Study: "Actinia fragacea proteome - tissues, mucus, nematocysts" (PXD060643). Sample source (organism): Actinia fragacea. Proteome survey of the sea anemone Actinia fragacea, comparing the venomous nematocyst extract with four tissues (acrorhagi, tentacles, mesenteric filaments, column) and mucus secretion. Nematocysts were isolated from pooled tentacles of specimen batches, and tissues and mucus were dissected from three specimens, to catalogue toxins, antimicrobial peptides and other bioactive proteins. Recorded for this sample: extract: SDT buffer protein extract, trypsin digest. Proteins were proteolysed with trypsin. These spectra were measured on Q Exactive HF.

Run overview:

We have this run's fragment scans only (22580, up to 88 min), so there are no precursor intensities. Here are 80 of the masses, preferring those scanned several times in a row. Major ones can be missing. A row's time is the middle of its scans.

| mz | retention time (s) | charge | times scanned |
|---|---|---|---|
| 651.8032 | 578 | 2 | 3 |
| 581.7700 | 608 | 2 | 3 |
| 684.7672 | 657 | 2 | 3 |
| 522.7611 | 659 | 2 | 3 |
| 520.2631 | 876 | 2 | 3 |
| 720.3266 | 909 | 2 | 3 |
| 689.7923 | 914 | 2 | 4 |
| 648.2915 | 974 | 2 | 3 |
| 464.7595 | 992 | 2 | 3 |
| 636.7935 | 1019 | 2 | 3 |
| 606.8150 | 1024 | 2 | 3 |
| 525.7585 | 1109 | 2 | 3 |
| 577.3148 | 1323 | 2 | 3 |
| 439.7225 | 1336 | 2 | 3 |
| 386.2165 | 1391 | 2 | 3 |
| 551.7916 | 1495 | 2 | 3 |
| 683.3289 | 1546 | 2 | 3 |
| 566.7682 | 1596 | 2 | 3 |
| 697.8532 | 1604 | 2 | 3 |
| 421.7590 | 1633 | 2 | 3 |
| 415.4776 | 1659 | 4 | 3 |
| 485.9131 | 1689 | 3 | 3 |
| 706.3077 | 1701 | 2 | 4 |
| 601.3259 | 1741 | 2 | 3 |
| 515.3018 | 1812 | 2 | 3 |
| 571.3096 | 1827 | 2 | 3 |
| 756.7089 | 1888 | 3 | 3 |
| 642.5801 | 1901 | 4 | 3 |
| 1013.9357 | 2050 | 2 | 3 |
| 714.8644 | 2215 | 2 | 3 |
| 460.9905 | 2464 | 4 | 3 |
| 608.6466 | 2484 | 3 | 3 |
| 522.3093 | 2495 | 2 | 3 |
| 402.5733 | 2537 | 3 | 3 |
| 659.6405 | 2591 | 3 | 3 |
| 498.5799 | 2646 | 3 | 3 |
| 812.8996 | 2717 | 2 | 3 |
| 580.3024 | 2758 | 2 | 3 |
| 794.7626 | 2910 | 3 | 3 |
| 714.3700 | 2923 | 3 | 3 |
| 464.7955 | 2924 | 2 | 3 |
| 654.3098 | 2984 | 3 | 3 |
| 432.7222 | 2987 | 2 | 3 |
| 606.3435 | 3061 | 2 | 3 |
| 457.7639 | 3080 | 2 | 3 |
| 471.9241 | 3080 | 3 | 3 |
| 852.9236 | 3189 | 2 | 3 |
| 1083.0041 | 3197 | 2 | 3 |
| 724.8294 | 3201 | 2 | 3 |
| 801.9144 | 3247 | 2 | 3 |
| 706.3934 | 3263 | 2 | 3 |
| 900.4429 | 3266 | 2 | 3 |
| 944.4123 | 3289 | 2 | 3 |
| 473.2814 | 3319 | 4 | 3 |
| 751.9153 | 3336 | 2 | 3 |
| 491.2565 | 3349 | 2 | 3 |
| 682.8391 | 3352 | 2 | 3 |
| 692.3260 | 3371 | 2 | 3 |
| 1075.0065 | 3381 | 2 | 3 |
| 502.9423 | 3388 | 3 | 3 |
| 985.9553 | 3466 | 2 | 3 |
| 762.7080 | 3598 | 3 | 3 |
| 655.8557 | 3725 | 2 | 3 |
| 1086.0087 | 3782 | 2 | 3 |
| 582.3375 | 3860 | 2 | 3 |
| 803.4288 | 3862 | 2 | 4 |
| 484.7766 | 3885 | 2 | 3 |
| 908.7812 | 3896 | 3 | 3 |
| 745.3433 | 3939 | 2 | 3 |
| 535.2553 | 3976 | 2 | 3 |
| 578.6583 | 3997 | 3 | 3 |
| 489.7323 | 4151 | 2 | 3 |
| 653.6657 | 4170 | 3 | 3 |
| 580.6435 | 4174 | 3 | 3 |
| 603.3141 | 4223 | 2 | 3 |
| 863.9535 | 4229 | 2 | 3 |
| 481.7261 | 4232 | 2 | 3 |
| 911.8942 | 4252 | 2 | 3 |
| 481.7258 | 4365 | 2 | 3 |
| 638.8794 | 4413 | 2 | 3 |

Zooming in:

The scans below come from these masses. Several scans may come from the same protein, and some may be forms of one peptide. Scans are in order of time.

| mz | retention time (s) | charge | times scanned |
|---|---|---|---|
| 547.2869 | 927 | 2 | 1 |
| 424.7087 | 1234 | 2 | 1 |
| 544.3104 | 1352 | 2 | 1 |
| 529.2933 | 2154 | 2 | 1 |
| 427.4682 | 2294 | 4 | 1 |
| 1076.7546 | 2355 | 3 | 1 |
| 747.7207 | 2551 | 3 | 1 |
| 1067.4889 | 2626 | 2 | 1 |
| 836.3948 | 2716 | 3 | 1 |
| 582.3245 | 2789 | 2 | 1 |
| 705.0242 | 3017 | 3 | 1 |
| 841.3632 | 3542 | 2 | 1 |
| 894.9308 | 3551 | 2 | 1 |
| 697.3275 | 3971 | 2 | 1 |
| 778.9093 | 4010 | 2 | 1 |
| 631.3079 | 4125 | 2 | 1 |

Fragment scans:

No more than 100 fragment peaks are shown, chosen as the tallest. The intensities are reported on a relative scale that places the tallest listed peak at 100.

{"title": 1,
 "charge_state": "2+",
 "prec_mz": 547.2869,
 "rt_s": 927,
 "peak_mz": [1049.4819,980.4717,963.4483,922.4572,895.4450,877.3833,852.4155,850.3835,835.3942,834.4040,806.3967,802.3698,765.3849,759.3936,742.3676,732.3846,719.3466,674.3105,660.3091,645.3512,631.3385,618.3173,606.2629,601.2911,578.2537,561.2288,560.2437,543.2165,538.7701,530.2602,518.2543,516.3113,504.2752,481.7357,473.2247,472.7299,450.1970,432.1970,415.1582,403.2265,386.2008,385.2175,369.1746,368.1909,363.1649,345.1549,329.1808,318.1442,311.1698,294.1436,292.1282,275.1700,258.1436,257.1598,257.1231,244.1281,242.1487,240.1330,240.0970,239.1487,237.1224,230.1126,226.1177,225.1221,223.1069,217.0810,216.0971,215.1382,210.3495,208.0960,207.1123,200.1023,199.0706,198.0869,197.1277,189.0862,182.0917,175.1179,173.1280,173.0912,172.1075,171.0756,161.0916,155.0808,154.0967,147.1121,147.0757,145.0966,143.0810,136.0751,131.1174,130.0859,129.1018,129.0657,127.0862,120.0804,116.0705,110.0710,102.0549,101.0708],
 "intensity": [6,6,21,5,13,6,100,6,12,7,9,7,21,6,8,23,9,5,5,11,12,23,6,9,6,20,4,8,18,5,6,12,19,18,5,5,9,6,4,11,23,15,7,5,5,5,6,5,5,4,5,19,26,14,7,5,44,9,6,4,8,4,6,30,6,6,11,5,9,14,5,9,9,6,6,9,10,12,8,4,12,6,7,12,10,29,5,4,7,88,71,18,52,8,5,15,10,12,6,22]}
Fragment annotation: 147.11 (y1 +K), 275.17 (y2 +Q), 403.23 (y3 +Q), 504.28 (y4 +T), 618.32 (y5 +N), 765.38 (y6 +F), 852.42 (y7 +S), 980.47 (y8 +Q), 242.15 (b2 +LQ), 329.18 (b3 +S), 129.10 (y1-18), 130.09 (y1-17), 257.16 (y2-18), 258.14 (y2-17), 385.22 (y3-18), 386.20 (y3-17), 244.13 (y4-17^2), 601.29 (y5-17), 834.40 (y7-18), 835.39 (y7-17), 963.45 (y8-17), 481.74 (y8-18^2), 225.12 (b2-17), 311.17 (b3-18), 674.31 (b6-17), 802.37 (b7-17), 538.77 (parent-17^2), 345.15 (int. QSF-18), 363.16 (int. QSF), 450.20 (int. SFNT), 101.07 (Q immonium), 120.08 (F immonium)
Candidate: LQSFNTQQK
Probability: 0.99
From: LOW QUALITY PROTEIN: scavenger receptor cysteine-rich domain superfamily protein-like (LOC116287676, A0A6P8H440, Actinia tenebrosa)

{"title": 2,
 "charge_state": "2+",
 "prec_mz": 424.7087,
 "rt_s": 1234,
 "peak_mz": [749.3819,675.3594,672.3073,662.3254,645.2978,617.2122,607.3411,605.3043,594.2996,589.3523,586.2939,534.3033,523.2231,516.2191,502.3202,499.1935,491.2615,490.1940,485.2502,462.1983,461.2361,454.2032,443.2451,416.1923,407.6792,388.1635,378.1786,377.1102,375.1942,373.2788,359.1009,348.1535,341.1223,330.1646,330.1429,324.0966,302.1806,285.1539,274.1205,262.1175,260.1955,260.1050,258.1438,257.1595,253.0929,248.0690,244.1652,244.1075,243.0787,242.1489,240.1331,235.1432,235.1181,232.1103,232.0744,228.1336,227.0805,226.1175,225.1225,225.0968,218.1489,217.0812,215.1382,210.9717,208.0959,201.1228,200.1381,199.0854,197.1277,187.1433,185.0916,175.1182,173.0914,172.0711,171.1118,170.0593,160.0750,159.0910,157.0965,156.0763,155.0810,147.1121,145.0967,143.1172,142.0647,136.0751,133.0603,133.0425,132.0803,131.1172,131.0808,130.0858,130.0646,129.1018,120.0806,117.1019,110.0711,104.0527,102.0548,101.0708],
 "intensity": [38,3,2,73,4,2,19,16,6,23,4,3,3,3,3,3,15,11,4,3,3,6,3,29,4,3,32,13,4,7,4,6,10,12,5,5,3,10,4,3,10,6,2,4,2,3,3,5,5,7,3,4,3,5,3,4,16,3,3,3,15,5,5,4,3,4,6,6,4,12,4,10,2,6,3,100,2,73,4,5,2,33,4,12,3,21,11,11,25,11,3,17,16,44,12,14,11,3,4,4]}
Fragment annotation: 147.11 (y1 +K), 218.15 (y2 +A), 378.18 (y3 +C(+57.02)), 491.26 (y4 +I), 605.30 (y5 +N), 662.33 (y6 +G), 244.11 (b2 +WG), 129.10 (y1-18), 130.09 (y1-17), 200.14 (y2-18), 201.12 (y2-17), 645.30 (y6-17), 341.12 (b3-17), 454.20 (b4-17), 416.19 (parent-17^2), 285.15 (int. GNI), 388.16 (int. NIC(+57.02)), 133.04 (C(cam) immonium), 159.09 (W immonium)
Candidate: WGNIC(+57.02)AK
Probability: 0.99
From: LOW QUALITY PROTEIN: scavenger receptor cysteine-rich domain superfamily protein-like (LOC116287676, A0A6P8H440, Actinia tenebrosa)

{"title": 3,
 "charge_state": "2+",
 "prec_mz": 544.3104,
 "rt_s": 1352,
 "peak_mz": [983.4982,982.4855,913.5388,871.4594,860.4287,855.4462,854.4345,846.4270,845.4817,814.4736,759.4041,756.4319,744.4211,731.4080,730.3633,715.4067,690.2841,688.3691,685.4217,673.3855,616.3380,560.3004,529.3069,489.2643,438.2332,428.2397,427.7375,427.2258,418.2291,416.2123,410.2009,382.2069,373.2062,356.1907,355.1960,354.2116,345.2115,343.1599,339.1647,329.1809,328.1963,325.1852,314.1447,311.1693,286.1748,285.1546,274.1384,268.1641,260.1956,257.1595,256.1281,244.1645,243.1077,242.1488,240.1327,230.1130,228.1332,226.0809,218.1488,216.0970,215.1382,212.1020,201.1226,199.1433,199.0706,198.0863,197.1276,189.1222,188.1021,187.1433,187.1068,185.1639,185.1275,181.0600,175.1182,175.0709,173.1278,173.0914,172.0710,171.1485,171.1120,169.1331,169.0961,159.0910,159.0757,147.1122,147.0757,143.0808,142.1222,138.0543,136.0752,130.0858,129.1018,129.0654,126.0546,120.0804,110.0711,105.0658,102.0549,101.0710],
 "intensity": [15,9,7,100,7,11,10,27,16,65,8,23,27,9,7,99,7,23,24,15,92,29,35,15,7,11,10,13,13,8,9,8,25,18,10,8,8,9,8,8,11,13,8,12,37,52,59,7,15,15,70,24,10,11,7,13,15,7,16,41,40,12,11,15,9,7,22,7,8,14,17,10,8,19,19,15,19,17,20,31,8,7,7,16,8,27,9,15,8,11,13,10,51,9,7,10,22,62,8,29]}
Fragment annotation: 175.12 (y1 +R), 529.31 (y5), 715.41 (y7 +VS), 814.47 (y8 +V), 913.54 (y9 +V), 175.07 (b2 +SS), 274.14 (b3 +V), 373.21 (b4 +V), 257.16 (y2-17), 354.21 (y3-17), 256.13 (b3-18), 355.20 (b4-18), 147.08 (a2), 345.21 (a4), 268.16 (int. SVV-18), 286.17 (int. SVV), 343.16 (int. SGTP)
Candidate: SSVVVSGTPVR
Probability: 0.99
From: Fumarylacetoacetase (LOC116295459, A0A6P8HUT2, Actinia tenebrosa)

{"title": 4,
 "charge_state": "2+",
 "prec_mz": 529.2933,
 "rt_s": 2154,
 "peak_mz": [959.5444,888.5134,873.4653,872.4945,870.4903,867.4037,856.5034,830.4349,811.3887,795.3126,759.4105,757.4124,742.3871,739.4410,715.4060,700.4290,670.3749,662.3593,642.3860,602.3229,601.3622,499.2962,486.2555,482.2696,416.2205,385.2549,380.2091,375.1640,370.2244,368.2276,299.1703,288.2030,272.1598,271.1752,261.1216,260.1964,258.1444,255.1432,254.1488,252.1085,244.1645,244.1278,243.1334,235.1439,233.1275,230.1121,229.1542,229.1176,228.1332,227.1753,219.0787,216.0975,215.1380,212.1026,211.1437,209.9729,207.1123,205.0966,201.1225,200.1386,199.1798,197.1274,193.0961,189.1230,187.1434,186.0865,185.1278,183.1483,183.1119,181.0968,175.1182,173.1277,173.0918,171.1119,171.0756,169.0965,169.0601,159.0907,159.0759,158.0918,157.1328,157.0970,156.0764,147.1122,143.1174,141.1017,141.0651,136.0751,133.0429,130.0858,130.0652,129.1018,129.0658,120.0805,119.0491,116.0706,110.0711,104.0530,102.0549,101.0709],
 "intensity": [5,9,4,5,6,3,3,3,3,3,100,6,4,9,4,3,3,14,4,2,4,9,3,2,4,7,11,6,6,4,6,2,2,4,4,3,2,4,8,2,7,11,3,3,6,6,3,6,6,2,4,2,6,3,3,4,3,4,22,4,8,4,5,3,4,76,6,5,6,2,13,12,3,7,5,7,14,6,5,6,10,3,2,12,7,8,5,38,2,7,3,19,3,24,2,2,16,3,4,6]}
Fragment annotation: 175.12 (y1 +R), 288.20 (y2 +I), 385.25 (y3 +P), 499.30 (y4 +N), 662.36 (y5 +Y), 759.41 (y6 +P), 380.21 (y6^2), 872.49 (y7 +I), 186.09 (b2 +AN), 299.17 (b3 +I), 368.23 (y3-17), 482.27 (y4-17), 742.39 (y6-17), 169.06 (b2-17), 158.09 (a2), 271.18 (a3), 183.15 (int. IP-28), 200.14 (int. NI-28), 211.14 (int. IP), 212.10 (int. NP), 228.13 (int. NI), 233.13 (int. PY-28), 261.12 (int. PY), 375.16 (int. PYN), 136.08 (Y immonium)
Candidate: ANIPYNPIR
Probability: 0.99
From: Failed axon connections homolog (LOC116300836, A0A6P8IG45, Actinia tenebrosa)

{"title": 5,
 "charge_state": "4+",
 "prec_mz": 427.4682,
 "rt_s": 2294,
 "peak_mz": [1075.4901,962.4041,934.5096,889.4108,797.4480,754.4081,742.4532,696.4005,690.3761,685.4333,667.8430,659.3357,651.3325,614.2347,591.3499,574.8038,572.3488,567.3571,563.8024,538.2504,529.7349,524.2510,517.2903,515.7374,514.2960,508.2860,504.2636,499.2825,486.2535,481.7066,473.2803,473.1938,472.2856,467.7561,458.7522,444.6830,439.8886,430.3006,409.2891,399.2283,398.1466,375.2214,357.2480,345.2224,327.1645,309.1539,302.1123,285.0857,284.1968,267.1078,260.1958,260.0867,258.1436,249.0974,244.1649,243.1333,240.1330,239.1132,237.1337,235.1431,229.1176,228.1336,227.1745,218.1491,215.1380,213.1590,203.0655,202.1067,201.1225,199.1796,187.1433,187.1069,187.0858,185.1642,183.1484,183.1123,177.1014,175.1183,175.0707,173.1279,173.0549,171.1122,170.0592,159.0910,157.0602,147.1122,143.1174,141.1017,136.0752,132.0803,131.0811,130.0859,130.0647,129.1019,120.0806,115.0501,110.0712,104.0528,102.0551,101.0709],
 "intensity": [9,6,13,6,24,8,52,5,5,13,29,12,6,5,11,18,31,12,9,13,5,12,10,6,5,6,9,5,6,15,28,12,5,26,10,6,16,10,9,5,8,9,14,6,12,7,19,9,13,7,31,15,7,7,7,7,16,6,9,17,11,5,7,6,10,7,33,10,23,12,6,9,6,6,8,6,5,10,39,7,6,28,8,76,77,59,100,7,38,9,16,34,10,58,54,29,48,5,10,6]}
Fragment annotation: no ion series assigned
Candidate: no peptide assigned

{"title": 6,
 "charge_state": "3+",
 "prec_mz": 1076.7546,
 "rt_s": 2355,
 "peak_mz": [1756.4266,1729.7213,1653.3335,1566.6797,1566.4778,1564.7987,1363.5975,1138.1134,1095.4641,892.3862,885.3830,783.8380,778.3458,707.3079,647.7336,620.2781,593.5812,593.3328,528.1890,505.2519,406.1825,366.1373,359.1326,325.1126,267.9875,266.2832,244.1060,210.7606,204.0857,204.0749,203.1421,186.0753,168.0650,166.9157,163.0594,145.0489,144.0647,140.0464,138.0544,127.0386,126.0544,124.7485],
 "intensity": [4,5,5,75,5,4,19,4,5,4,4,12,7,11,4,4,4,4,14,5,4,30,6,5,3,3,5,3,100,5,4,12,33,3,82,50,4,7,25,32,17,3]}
Fragment annotation: 406.18 (y3 +AC(+57.02)R), 505.25 (y4 +V), 620.28 (y5 +D), 707.31 (y6 +S), 778.35 (y7 +A), 892.39 (y8 +N), 244.11 (b2 +GW), 359.13 (b3 +D), 138.05 (oxonium HexNAc fragment), 144.06 (oxonium HexNAc fragment), 168.07 (oxonium HexNAc-2H2O), 186.08 (oxonium HexNAc-H2O), 204.09 (oxonium HexNAc), 366.14 (oxonium HexHexNAc), 528.19 (oxonium Hex2HexNAc), 783.84 (Y1^2), 885.38 (Y2^2), 1363.60 (Y0), 1566.68 (Y1)
Candidate: GWDIN(+1864.63)ASDVAC(+57.02)R
Probability: 0.90
From: LOW QUALITY PROTEIN: scavenger receptor cysteine-rich domain superfamily protein-like (LOC116287676, A0A6P8H440, Actinia tenebrosa)

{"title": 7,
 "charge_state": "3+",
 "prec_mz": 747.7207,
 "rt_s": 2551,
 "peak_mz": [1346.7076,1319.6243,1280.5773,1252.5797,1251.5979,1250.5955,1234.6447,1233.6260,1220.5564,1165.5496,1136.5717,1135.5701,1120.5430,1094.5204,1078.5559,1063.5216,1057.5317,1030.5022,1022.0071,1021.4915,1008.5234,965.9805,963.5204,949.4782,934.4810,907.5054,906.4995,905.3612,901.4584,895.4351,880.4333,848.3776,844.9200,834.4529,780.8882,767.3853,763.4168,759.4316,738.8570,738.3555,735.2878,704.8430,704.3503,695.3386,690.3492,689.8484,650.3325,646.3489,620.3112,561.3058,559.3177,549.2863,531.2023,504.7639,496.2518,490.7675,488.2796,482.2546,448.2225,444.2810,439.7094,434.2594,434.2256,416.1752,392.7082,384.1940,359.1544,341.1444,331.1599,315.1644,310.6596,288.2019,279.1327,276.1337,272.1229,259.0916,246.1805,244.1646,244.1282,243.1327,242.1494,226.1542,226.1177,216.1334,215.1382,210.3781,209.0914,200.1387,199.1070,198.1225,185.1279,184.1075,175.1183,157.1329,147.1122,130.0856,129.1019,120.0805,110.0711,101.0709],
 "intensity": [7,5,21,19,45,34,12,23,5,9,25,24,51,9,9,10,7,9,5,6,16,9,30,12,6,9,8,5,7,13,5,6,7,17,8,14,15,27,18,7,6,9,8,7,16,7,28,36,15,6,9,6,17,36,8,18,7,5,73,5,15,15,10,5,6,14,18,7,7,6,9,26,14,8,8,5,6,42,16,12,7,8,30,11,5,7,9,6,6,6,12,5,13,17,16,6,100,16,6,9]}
Fragment annotation: 147.11 (y1 +K), 246.18 (y2 +V), 434.26 (y4 +ST), 549.29 (y5 +D), 650.33 (y6 +T), 763.42 (y7 +I), 834.45 (y8 +A), 949.48 (y9 +D), 1063.52 (y10 +N), 1120.54 (y11 +G), 1233.63 (y12 +I), 1346.71 (y13 +I), 200.14 (b2 +KA), 315.16 (b3 +D), 620.31 (b6 +APH), 310.66 (b6^2), 767.39 (b7 +F), 384.19 (b7^2), 895.44 (b8 +Q), 448.22 (b8^2), 1008.52 (b9 +I), 504.76 (b9^2), 561.31 (b10^2 +I), 704.35 (b13^2 +GND), 129.10 (y1-18), 130.09 (y1-17), 439.71 (b8-17^2), 496.25 (b9-17^2), 101.07 (Q immonium), 110.07 (H immonium), 120.08 (F immonium)
Candidate: KADAPHFQIIGNDAITDSTVK
Probability: 0.99
From: a variant or close relative of LOW QUALITY PROTEIN: scavenger receptor cysteine-rich domain superfamily protein-like (LOC116287676, A0A6P8H440, Actinia tenebrosa)

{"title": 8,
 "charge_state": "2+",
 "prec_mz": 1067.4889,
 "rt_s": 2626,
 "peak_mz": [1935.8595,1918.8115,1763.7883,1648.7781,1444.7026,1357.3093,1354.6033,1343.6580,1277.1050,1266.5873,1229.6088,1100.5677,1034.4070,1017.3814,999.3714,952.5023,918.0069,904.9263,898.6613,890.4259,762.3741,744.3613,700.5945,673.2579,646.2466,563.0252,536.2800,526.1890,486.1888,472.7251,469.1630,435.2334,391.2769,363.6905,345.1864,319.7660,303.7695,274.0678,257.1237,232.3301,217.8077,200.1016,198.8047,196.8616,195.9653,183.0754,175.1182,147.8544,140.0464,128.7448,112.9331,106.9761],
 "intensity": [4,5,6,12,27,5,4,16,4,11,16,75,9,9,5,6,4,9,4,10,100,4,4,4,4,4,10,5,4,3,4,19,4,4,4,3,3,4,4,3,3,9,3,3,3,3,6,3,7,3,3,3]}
Fragment annotation: 175.12 (y1 +R), 435.23 (y3 +PY), 536.28 (y4 +T), 762.37 (y6 +PE), 890.43 (y7 +Q), 1100.57 (y9 +PL), 1229.61 (y10 +E), 1343.66 (y11 +N), 1444.70 (y12 +T), 1648.78 (y14 +GF), 1763.79 (y15 +D), 200.10 (b2 +AQ), 257.12 (b3 +G), 486.19 (b5 +ND), 1034.41 (b10), 744.36 (y6-18), 183.08 (b2-17), 469.16 (b5-17), 526.19 (b6-17), 673.26 (b7-17), 1017.38 (b10-17), 1354.60 (b13-18)
Candidate: AQGNDGFTNEPLQPETPYR
Probability: 0.90
From: a variant or close relative of LOW QUALITY PROTEIN: scavenger receptor cysteine-rich domain superfamily protein-like (LOC116287676, A0A6P8H440, Actinia tenebrosa)

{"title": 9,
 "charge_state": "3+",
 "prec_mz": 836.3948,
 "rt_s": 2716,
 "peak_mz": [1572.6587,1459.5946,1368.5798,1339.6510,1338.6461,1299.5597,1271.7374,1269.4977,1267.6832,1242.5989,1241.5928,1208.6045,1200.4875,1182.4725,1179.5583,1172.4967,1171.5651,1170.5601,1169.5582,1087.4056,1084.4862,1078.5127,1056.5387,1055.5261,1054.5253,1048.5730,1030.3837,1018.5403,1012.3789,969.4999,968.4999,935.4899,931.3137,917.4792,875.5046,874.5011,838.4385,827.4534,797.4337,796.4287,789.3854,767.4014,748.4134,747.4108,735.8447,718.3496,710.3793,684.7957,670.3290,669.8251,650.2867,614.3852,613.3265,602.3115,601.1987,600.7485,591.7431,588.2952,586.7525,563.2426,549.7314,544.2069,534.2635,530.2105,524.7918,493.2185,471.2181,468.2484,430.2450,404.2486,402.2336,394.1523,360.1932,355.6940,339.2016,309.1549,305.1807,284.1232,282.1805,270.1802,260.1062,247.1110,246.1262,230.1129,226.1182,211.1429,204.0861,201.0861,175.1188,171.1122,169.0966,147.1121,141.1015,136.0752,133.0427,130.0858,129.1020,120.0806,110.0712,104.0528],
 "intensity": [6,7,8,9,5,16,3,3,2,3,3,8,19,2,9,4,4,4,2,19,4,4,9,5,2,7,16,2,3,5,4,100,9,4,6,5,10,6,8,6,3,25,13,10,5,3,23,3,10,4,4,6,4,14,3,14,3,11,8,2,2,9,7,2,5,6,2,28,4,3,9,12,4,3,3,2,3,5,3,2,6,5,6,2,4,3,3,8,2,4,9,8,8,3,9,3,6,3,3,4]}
Fragment annotation: 147.11 (y1 +K), 305.18 (y3 +SA), 402.23 (y4 +P), 613.33 (y6 +PN), 710.38 (y7 +P), 355.69 (y7^2), 767.40 (y8 +G), 838.44 (y9 +A), 935.49 (y10 +P), 468.25 (y10^2), 1048.57 (y11 +L), 524.79 (y11^2), 1208.60 (y12 +C(+57.02)), 601.20 (b5), 1030.38 (b9), 1087.41 (b10 +G), 544.21 (b10^2), 1200.49 (b11 +L), 600.75 (b11^2), 1299.56 (b12 +V), 650.29 (b12^2), 1459.59 (b13 +C(+57.02)), 1572.66 (b14 +L), 129.10 (y1-18), 130.09 (y1-17), 917.48 (y10-18), 1012.38 (b9-18), 1182.47 (b11-18), 591.74 (b11-18^2), 1172.50 (a11), 141.10 (int. PA-28), 169.10 (int. PA), 171.11 (int. IG), 211.14 (int. LP), 226.12 (int. PAG), 260.11 (int. VC(+57.02)), 270.18 (int. GLV), 282.18 (int. LPA), 309.15 (int. PPN), 339.20 (int. LPAG), 534.26 (int. PAGPPN), 110.07 (H immonium), 133.04 (C(cam) immonium)
Candidate: STC(+57.02)DHSNDIGLVC(+57.02)LPAGPPNPSAK
Probability: 0.99
From: LOW QUALITY PROTEIN: scavenger receptor cysteine-rich domain superfamily protein-like (LOC116287676, A0A6P8H440, Actinia tenebrosa)

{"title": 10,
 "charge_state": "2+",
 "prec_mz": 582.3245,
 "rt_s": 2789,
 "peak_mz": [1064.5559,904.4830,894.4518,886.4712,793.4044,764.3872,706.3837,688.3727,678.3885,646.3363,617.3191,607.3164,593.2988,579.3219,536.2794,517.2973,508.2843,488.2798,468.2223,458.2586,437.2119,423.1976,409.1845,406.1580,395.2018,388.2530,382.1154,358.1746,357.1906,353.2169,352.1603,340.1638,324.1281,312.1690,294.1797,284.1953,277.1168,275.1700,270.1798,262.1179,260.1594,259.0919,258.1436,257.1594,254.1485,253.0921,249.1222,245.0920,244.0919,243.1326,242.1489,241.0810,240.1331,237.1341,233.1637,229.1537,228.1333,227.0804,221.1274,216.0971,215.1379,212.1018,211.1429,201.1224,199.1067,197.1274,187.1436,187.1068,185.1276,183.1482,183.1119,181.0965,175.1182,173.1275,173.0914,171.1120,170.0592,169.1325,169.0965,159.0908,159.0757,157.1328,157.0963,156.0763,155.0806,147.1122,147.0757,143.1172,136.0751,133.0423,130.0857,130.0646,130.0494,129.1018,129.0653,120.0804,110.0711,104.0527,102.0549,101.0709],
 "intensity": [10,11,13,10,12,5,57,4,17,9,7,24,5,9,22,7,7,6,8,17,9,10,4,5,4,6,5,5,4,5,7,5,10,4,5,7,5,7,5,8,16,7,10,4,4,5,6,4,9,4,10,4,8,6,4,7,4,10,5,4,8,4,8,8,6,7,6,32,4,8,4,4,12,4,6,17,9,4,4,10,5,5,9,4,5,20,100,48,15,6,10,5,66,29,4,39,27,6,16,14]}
Fragment annotation: 147.11 (y1 +K), 275.17 (y2 +Q), 388.25 (y3 +L), 517.30 (y4 +E), 646.34 (y5 +E), 793.40 (y6 +F), 894.45 (y7 +T), 1064.56 (y9 +GL), 157.10 (b2 +VG), 270.18 (b3 +L), 130.09 (y1-17), 257.16 (y2-18), 258.14 (y2-17), 353.22 (b4-18), 129.10 (a2), 101.07 (Q immonium), 102.05 (E immonium), 120.08 (F immonium)
Candidate: VGLTFEELQK
Probability: 0.90
From: Sodium channel and clathrin linker 1-like (LOC116295563, A0A6P8HSC0, Actinia tenebrosa)

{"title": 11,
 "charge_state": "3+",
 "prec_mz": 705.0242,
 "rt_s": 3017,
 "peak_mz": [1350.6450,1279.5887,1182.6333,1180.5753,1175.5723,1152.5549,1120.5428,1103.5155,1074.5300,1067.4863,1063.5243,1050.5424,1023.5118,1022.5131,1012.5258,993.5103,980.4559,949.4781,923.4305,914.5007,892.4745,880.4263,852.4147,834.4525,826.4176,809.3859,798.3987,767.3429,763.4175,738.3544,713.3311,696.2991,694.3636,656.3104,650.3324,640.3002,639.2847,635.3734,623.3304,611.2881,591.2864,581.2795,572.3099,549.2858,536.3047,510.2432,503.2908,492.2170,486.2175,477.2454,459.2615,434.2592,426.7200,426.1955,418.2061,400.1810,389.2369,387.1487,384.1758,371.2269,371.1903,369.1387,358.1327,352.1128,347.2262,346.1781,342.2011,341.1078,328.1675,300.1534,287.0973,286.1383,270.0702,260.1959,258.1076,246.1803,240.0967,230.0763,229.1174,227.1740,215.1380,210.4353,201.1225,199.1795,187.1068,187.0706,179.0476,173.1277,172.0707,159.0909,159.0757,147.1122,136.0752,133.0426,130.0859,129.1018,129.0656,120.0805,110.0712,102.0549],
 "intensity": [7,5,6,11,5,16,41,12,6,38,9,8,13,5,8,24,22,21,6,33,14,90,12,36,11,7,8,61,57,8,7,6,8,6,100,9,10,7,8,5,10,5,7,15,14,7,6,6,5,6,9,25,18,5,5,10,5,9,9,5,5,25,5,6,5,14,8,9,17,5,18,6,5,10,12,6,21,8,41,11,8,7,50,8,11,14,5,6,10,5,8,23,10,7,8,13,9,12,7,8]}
Fragment annotation: 147.11 (y1 +K), 246.18 (y2 +V), 347.23 (y3 +T), 434.26 (y4 +S), 549.29 (y5 +D), 650.33 (y6 +T), 763.42 (y7 +I), 834.45 (y8 +A), 949.48 (y9 +D), 1063.52 (y10 +N), 1120.54 (y11 +G), 187.07 (b2 +AD), 258.11 (b3 +A), 492.22 (b5 +PH), 639.28 (b6 +F), 767.34 (b7 +Q), 384.18 (b7^2), 880.43 (b8 +I), 993.51 (b9 +I), 640.30 (b12^2 +GND), 1350.65 (b13 +A), 129.10 (y1-18), 130.09 (y1-17), 1103.52 (y11-17), 240.10 (b3-18), 159.08 (a2), 611.29 (a6), 172.07 (int. GN), 173.13 (int. TV-28), 199.18 (int. II-28), 201.12 (int. TV), 215.14 (int. IT), 227.17 (int. II), 230.08 (int. ND), 287.10 (int. GND), 300.15 (int. DAI), 358.13 (int. GNDA), 400.18 (int. IGND), 510.24 (int. PHFQ), 623.33 (int. PHFQI), 110.07 (H immonium), 120.08 (F immonium)
Candidate: ADAPHFQIIGNDAITDSTVK
Probability: 0.50
Next best: ADAPHFQILGNDAITDSTVK, probability 0.50
From: LOW QUALITY PROTEIN: scavenger receptor cysteine-rich domain superfamily protein-like (LOC116287676, A0A6P8H440, Actinia tenebrosa)
Further peaks fit a co-eluting peptide: DIISGANFNGC(+57.02)LK, 2+, precursor 704.85. Ions: 229.12 (b2), 260.20 (y2), 342.20 (b3), 477.25 (y4), 591.29 (y5), 738.35 (y6), 923.43 (y8), 980.46 (y9), 1067.49 (y10), 1180.58 (y11)

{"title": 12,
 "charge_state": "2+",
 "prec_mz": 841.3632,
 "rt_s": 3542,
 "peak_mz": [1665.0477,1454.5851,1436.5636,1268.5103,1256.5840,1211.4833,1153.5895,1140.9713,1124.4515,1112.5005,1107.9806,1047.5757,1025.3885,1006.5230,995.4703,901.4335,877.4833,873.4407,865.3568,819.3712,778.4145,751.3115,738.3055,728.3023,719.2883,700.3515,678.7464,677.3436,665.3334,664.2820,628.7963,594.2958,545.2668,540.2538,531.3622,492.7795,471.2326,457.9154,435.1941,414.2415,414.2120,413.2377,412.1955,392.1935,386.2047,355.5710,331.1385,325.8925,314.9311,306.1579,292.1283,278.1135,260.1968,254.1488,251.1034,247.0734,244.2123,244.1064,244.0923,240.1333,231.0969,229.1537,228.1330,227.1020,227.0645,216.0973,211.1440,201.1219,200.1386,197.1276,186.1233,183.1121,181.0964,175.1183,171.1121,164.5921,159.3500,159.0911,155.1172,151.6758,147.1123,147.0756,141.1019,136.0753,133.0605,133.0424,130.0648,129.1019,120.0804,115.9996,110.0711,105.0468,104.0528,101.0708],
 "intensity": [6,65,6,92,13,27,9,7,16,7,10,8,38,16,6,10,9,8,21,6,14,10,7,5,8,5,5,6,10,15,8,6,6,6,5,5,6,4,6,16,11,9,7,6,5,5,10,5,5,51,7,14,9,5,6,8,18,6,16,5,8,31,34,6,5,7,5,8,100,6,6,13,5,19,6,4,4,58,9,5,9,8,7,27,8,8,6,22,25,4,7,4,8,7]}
Fragment annotation: 175.12 (y1 +R), 306.16 (y2 +M), 664.28 (y5 +GWD), 751.31 (y6 +S), 865.36 (y7 +N), 1025.39 (y8 +C(+57.02)), 1124.45 (y9 +V), 1211.48 (y10 +S), 1268.51 (y11 +G), 1454.59 (y12 +W), 228.13 (b2 +NI), 414.21 (b3 +W), 471.23 (b4 +G), 1436.56 (y12-18), 719.29 (y12-17^2), 540.25 (b5-18), 200.14 (a2), 244.11 (int. WG), 247.07 (int. DM), 331.14 (int. WGS), 104.05 (M immonium), 133.04 (C(cam) immonium), 159.09 (W immonium)
Candidate: NIWGSVC(+57.02)NSGWDMR
Probability: 0.99
From: LOW QUALITY PROTEIN: scavenger receptor cysteine-rich domain superfamily protein-like (LOC116287676, A0A6P8H440, Actinia tenebrosa)

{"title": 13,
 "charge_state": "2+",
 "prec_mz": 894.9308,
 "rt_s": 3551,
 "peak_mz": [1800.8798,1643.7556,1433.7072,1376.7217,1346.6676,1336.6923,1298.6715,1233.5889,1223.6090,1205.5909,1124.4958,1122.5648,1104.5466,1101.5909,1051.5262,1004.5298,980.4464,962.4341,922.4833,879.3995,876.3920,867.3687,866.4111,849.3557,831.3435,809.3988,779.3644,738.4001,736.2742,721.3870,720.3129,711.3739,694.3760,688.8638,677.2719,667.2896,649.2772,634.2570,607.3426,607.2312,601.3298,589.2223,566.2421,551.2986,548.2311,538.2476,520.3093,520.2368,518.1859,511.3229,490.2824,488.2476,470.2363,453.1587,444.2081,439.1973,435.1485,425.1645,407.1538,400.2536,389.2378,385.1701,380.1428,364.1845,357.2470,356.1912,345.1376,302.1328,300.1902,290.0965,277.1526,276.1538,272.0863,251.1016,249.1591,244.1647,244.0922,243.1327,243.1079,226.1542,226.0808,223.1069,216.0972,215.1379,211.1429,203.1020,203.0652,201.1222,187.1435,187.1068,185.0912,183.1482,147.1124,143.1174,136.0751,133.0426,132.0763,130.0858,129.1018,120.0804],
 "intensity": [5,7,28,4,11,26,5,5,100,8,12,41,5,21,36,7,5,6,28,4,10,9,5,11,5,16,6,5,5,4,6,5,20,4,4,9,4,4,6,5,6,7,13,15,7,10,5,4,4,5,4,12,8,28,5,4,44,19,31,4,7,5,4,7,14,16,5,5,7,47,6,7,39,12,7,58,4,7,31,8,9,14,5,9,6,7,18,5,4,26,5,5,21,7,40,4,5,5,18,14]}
Fragment annotation: 147.11 (y1 +K), 244.16 (y2 +P), 357.25 (y3 +L), 520.31 (y4 +Y), 607.34 (y5 +S), 694.38 (y6 +S), 809.40 (y7 +D), 922.48 (y8 +I), 1051.53 (y9 +E), 1122.56 (y10 +A), 1223.61 (y11 +T), 1336.69 (y12 +I), 203.07 (b2 +SD), 290.10 (b3 +S), 453.16 (b4 +Y), 566.24 (b5 +I), 667.29 (b6 +T), 867.37 (b8 +AE), 980.45 (b9 +I), 129.10 (y1-18), 130.09 (y1-17), 226.15 (y2-18), 1104.55 (y10-18), 1205.59 (y11-18), 272.09 (b3-18), 435.15 (b4-18), 548.23 (b5-18), 649.28 (b6-18), 720.31 (b7-18), 849.36 (b8-18), 962.43 (b9-18), 425.16 (a4), 538.25 (a5), 183.15 (int. LP-28), 187.14 (int. IT-28), 211.14 (int. LP), 215.14 (int. IT), 223.11 (int. SY-28), 243.13 (int. EI), 249.16 (int. YI-28), 251.10 (int. SY), 277.15 (int. YI), 302.13 (int. TAE), 364.18 (int. SYI), 136.08 (Y immonium)
Candidate: SDSYITAEIDSSYLPK
Probability: 0.99
From: a variant or close relative of LOW QUALITY PROTEIN: scavenger receptor cysteine-rich domain superfamily protein-like (LOC116287676, A0A6P8H440, Actinia tenebrosa)

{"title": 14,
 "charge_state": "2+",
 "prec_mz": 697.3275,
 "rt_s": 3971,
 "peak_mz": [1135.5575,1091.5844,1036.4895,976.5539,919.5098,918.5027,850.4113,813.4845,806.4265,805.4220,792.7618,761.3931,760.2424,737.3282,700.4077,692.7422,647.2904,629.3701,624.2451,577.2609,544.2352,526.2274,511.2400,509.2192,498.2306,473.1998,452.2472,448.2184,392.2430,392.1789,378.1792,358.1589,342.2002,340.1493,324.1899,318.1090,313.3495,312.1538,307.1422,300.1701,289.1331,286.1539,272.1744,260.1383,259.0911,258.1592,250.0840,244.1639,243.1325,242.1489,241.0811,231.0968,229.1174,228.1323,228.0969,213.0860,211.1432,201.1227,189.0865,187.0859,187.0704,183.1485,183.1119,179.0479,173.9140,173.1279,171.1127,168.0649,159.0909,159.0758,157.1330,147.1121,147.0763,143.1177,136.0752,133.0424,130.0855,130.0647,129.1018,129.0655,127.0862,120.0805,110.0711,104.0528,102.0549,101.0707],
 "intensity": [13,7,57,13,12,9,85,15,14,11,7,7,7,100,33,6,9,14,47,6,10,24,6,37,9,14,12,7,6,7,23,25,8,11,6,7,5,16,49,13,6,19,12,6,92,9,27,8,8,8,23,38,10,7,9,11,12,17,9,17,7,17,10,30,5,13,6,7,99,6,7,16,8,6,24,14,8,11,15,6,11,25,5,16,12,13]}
Fragment annotation: 147.11 (y1 +K), 307.14 (y2 +C(+57.02)), 378.18 (y3 +A), 509.22 (y4 +M), 624.25 (y5 +D), 737.33 (y6 +L), 850.41 (y7 +L), 1036.49 (y8 +W), 1135.56 (y9 +V), 259.09 (b2 +EE), 358.16 (b3 +V), 544.24 (b4 +W), 129.10 (y1-18), 130.09 (y1-17), 289.13 (y2-18), 241.08 (b2-18), 340.15 (b3-18), 526.23 (b4-18), 102.05 (a1), 231.10 (a2), 201.12 (int. EV-28), 229.12 (int. EV), 258.16 (int. VW-28), 272.17 (int. WL-28), 286.15 (int. VW), 300.17 (int. WL), 318.11 (int. DMA), 342.20 (int. LLD), 104.05 (M immonium), 133.04 (C(cam) immonium), 159.09 (W immonium)
Candidate: EEVWLLDMAC(+57.02)K
Probability: 0.99
From: LOW QUALITY PROTEIN: scavenger receptor cysteine-rich domain superfamily protein-like (LOC116287676, A0A6P8H440, Actinia tenebrosa)

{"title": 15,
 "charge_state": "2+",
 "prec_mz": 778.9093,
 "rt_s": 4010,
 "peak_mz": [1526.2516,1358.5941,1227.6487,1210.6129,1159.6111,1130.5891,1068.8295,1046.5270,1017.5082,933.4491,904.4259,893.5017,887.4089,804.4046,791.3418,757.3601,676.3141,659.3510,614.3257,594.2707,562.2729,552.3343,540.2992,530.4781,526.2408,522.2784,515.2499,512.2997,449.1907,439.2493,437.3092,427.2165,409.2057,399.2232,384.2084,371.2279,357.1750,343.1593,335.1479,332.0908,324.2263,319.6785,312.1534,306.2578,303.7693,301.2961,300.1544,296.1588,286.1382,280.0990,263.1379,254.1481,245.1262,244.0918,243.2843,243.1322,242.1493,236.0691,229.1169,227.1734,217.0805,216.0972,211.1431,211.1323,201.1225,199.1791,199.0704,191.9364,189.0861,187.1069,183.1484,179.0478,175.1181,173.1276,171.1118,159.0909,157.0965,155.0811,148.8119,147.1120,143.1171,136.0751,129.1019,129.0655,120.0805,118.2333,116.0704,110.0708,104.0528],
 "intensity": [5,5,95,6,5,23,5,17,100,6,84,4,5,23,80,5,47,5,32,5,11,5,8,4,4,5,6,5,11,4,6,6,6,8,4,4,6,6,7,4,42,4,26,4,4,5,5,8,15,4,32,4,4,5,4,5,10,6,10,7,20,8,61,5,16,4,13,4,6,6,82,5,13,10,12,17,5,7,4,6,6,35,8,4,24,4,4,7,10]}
Fragment annotation: 175.12 (y1 +R), 335.15 (y2 +C(+57.02)), 449.19 (y3 +N), 562.27 (y4 +L), 676.31 (y5 +N), 791.34 (y6 +D), 904.43 (y7 +I), 1017.51 (y8 +L), 1130.59 (y9 +I), 1227.65 (y10 +P), 614.33 (y10^2), 217.08 (b2 +DT), 427.22 (b4 +LP), 540.30 (b5 +I), 1210.61 (y10-17), 199.07 (b2-18), 312.15 (b3-18), 409.21 (b4-18), 189.09 (a2), 399.22 (a4), 183.15 (int. LP-28), 199.18 (int. IL-28), 201.12 (int. ID-28), 211.14 (int. LP), 227.17 (int. IL), 229.12 (int. ID), 324.23 (int. LPI), 343.16 (int. IDN), 437.31 (int. LPIL), 552.33 (int. PILID)
Candidate: DTLPILIDNLNC(+57.02)R
Probability: 0.99
From: a variant or close relative of LOW QUALITY PROTEIN: scavenger receptor cysteine-rich domain superfamily protein-like (LOC116287676, A0A6P8H440, Actinia tenebrosa)

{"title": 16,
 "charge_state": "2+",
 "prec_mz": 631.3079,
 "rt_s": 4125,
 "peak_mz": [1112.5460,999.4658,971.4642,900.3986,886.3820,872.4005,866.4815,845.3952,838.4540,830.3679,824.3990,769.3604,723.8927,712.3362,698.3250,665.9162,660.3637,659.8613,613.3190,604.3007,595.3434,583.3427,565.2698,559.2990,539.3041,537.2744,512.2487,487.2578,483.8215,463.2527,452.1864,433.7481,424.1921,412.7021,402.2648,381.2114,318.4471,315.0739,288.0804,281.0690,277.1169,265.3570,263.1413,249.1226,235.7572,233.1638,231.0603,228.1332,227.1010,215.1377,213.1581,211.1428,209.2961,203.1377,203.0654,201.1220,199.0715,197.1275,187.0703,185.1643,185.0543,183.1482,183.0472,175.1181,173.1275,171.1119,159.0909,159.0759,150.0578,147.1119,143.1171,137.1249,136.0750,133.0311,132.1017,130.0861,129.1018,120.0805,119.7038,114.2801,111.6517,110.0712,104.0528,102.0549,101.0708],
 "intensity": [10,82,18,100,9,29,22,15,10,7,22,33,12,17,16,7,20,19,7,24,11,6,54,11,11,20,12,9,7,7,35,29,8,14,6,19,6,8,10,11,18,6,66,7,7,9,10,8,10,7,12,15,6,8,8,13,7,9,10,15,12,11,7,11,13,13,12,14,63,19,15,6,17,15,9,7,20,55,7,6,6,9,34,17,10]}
Fragment annotation: 150.06 (y1 +M), 263.14 (y2 +L), 452.19 (b4), 565.27 (b5 +I), 712.34 (b6 +F), 769.36 (b7 +G), 900.40 (b8 +M), 999.47 (b9 +V), 1112.55 (b10 +L), 424.19 (a4), 537.27 (a5), 872.40 (a8), 101.07 (Q immonium), 104.05 (M immonium), 110.07 (H immonium), 120.08 (F immonium)
Candidate: AQDHIFGMVLM
Probability: 0.99
From: Fumarylacetoacetase (LOC116295459, A0A6P8HUT2, Actinia tenebrosa)

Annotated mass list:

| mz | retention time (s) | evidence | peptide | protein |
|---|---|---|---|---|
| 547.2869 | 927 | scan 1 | LQSFNTQQK | LOW QUALITY PROTEIN: scavenger receptor cysteine-rich domain superfamily protein-like (A0A6P8H440) |
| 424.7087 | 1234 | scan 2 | WGNIC(+57.02)AK | LOW QUALITY PROTEIN: scavenger receptor cysteine-rich domain superfamily protein-like (A0A6P8H440) |
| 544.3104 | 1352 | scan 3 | SSVVVSGTPVR | Fumarylacetoacetase (A0A6P8HUT2) |
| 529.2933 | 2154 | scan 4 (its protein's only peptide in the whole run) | ANIPYNPIR | Failed axon connections homolog (A0A6P8IG45) (rests on one peptide) |
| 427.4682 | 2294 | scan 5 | unassigned | - |
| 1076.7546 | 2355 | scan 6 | GWDIN(+1864.63)ASDVAC(+57.02)R | LOW QUALITY PROTEIN: scavenger receptor cysteine-rich domain superfamily protein-like (A0A6P8H440) |
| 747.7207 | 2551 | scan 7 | KADAPHFQIIGNDAITDSTVK | a variant or close relative of LOW QUALITY PROTEIN: scavenger receptor cysteine-rich domain superfamily protein-like (A0A6P8H440) |
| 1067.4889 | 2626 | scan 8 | AQGNDGFTNEPLQPETPYR | a variant or close relative of LOW QUALITY PROTEIN: scavenger receptor cysteine-rich domain superfamily protein-like (A0A6P8H440) |
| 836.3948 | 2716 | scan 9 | STC(+57.02)DHSNDIGLVC(+57.02)LPAGPPNPSAK | LOW QUALITY PROTEIN: scavenger receptor cysteine-rich domain superfamily protein-like (A0A6P8H440) |
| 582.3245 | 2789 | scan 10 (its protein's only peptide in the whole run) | VGLTFEELQK | Sodium channel and clathrin linker 1-like (A0A6P8HSC0) (rests on one peptide) |
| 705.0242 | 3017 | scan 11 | ADAPHFQIIGNDAITDSTVK (I or L uncertain) | LOW QUALITY PROTEIN: scavenger receptor cysteine-rich domain superfamily protein-like (A0A6P8H440) |
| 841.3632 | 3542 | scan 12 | NIWGSVC(+57.02)NSGWDMR | LOW QUALITY PROTEIN: scavenger receptor cysteine-rich domain superfamily protein-like (A0A6P8H440) |
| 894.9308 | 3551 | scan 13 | SDSYITAEIDSSYLPK | a variant or close relative of LOW QUALITY PROTEIN: scavenger receptor cysteine-rich domain superfamily protein-like (A0A6P8H440) |
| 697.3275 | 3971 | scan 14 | EEVWLLDMAC(+57.02)K | LOW QUALITY PROTEIN: scavenger receptor cysteine-rich domain superfamily protein-like (A0A6P8H440) |
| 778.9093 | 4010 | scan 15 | DTLPILIDNLNC(+57.02)R | a variant or close relative of LOW QUALITY PROTEIN: scavenger receptor cysteine-rich domain superfamily protein-like (A0A6P8H440) |
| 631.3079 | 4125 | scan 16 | AQDHIFGMVLM | Fumarylacetoacetase (A0A6P8HUT2) |

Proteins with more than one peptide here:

- Scans 1, 2, 6, 7, 8, 9, 11, 12, 13, 14 and 15: 11 peptides of LOW QUALITY PROTEIN: scavenger receptor cysteine-rich domain superfamily protein-like (LOC116287676, A0A6P8H440, Actinia tenebrosa) or of its close relatives.
- Scans 3 and 16: 2 peptides of Fumarylacetoacetase (LOC116295459, A0A6P8HUT2, Actinia tenebrosa). These scans cover residues 164-174 and 221-231 of its 418 residues.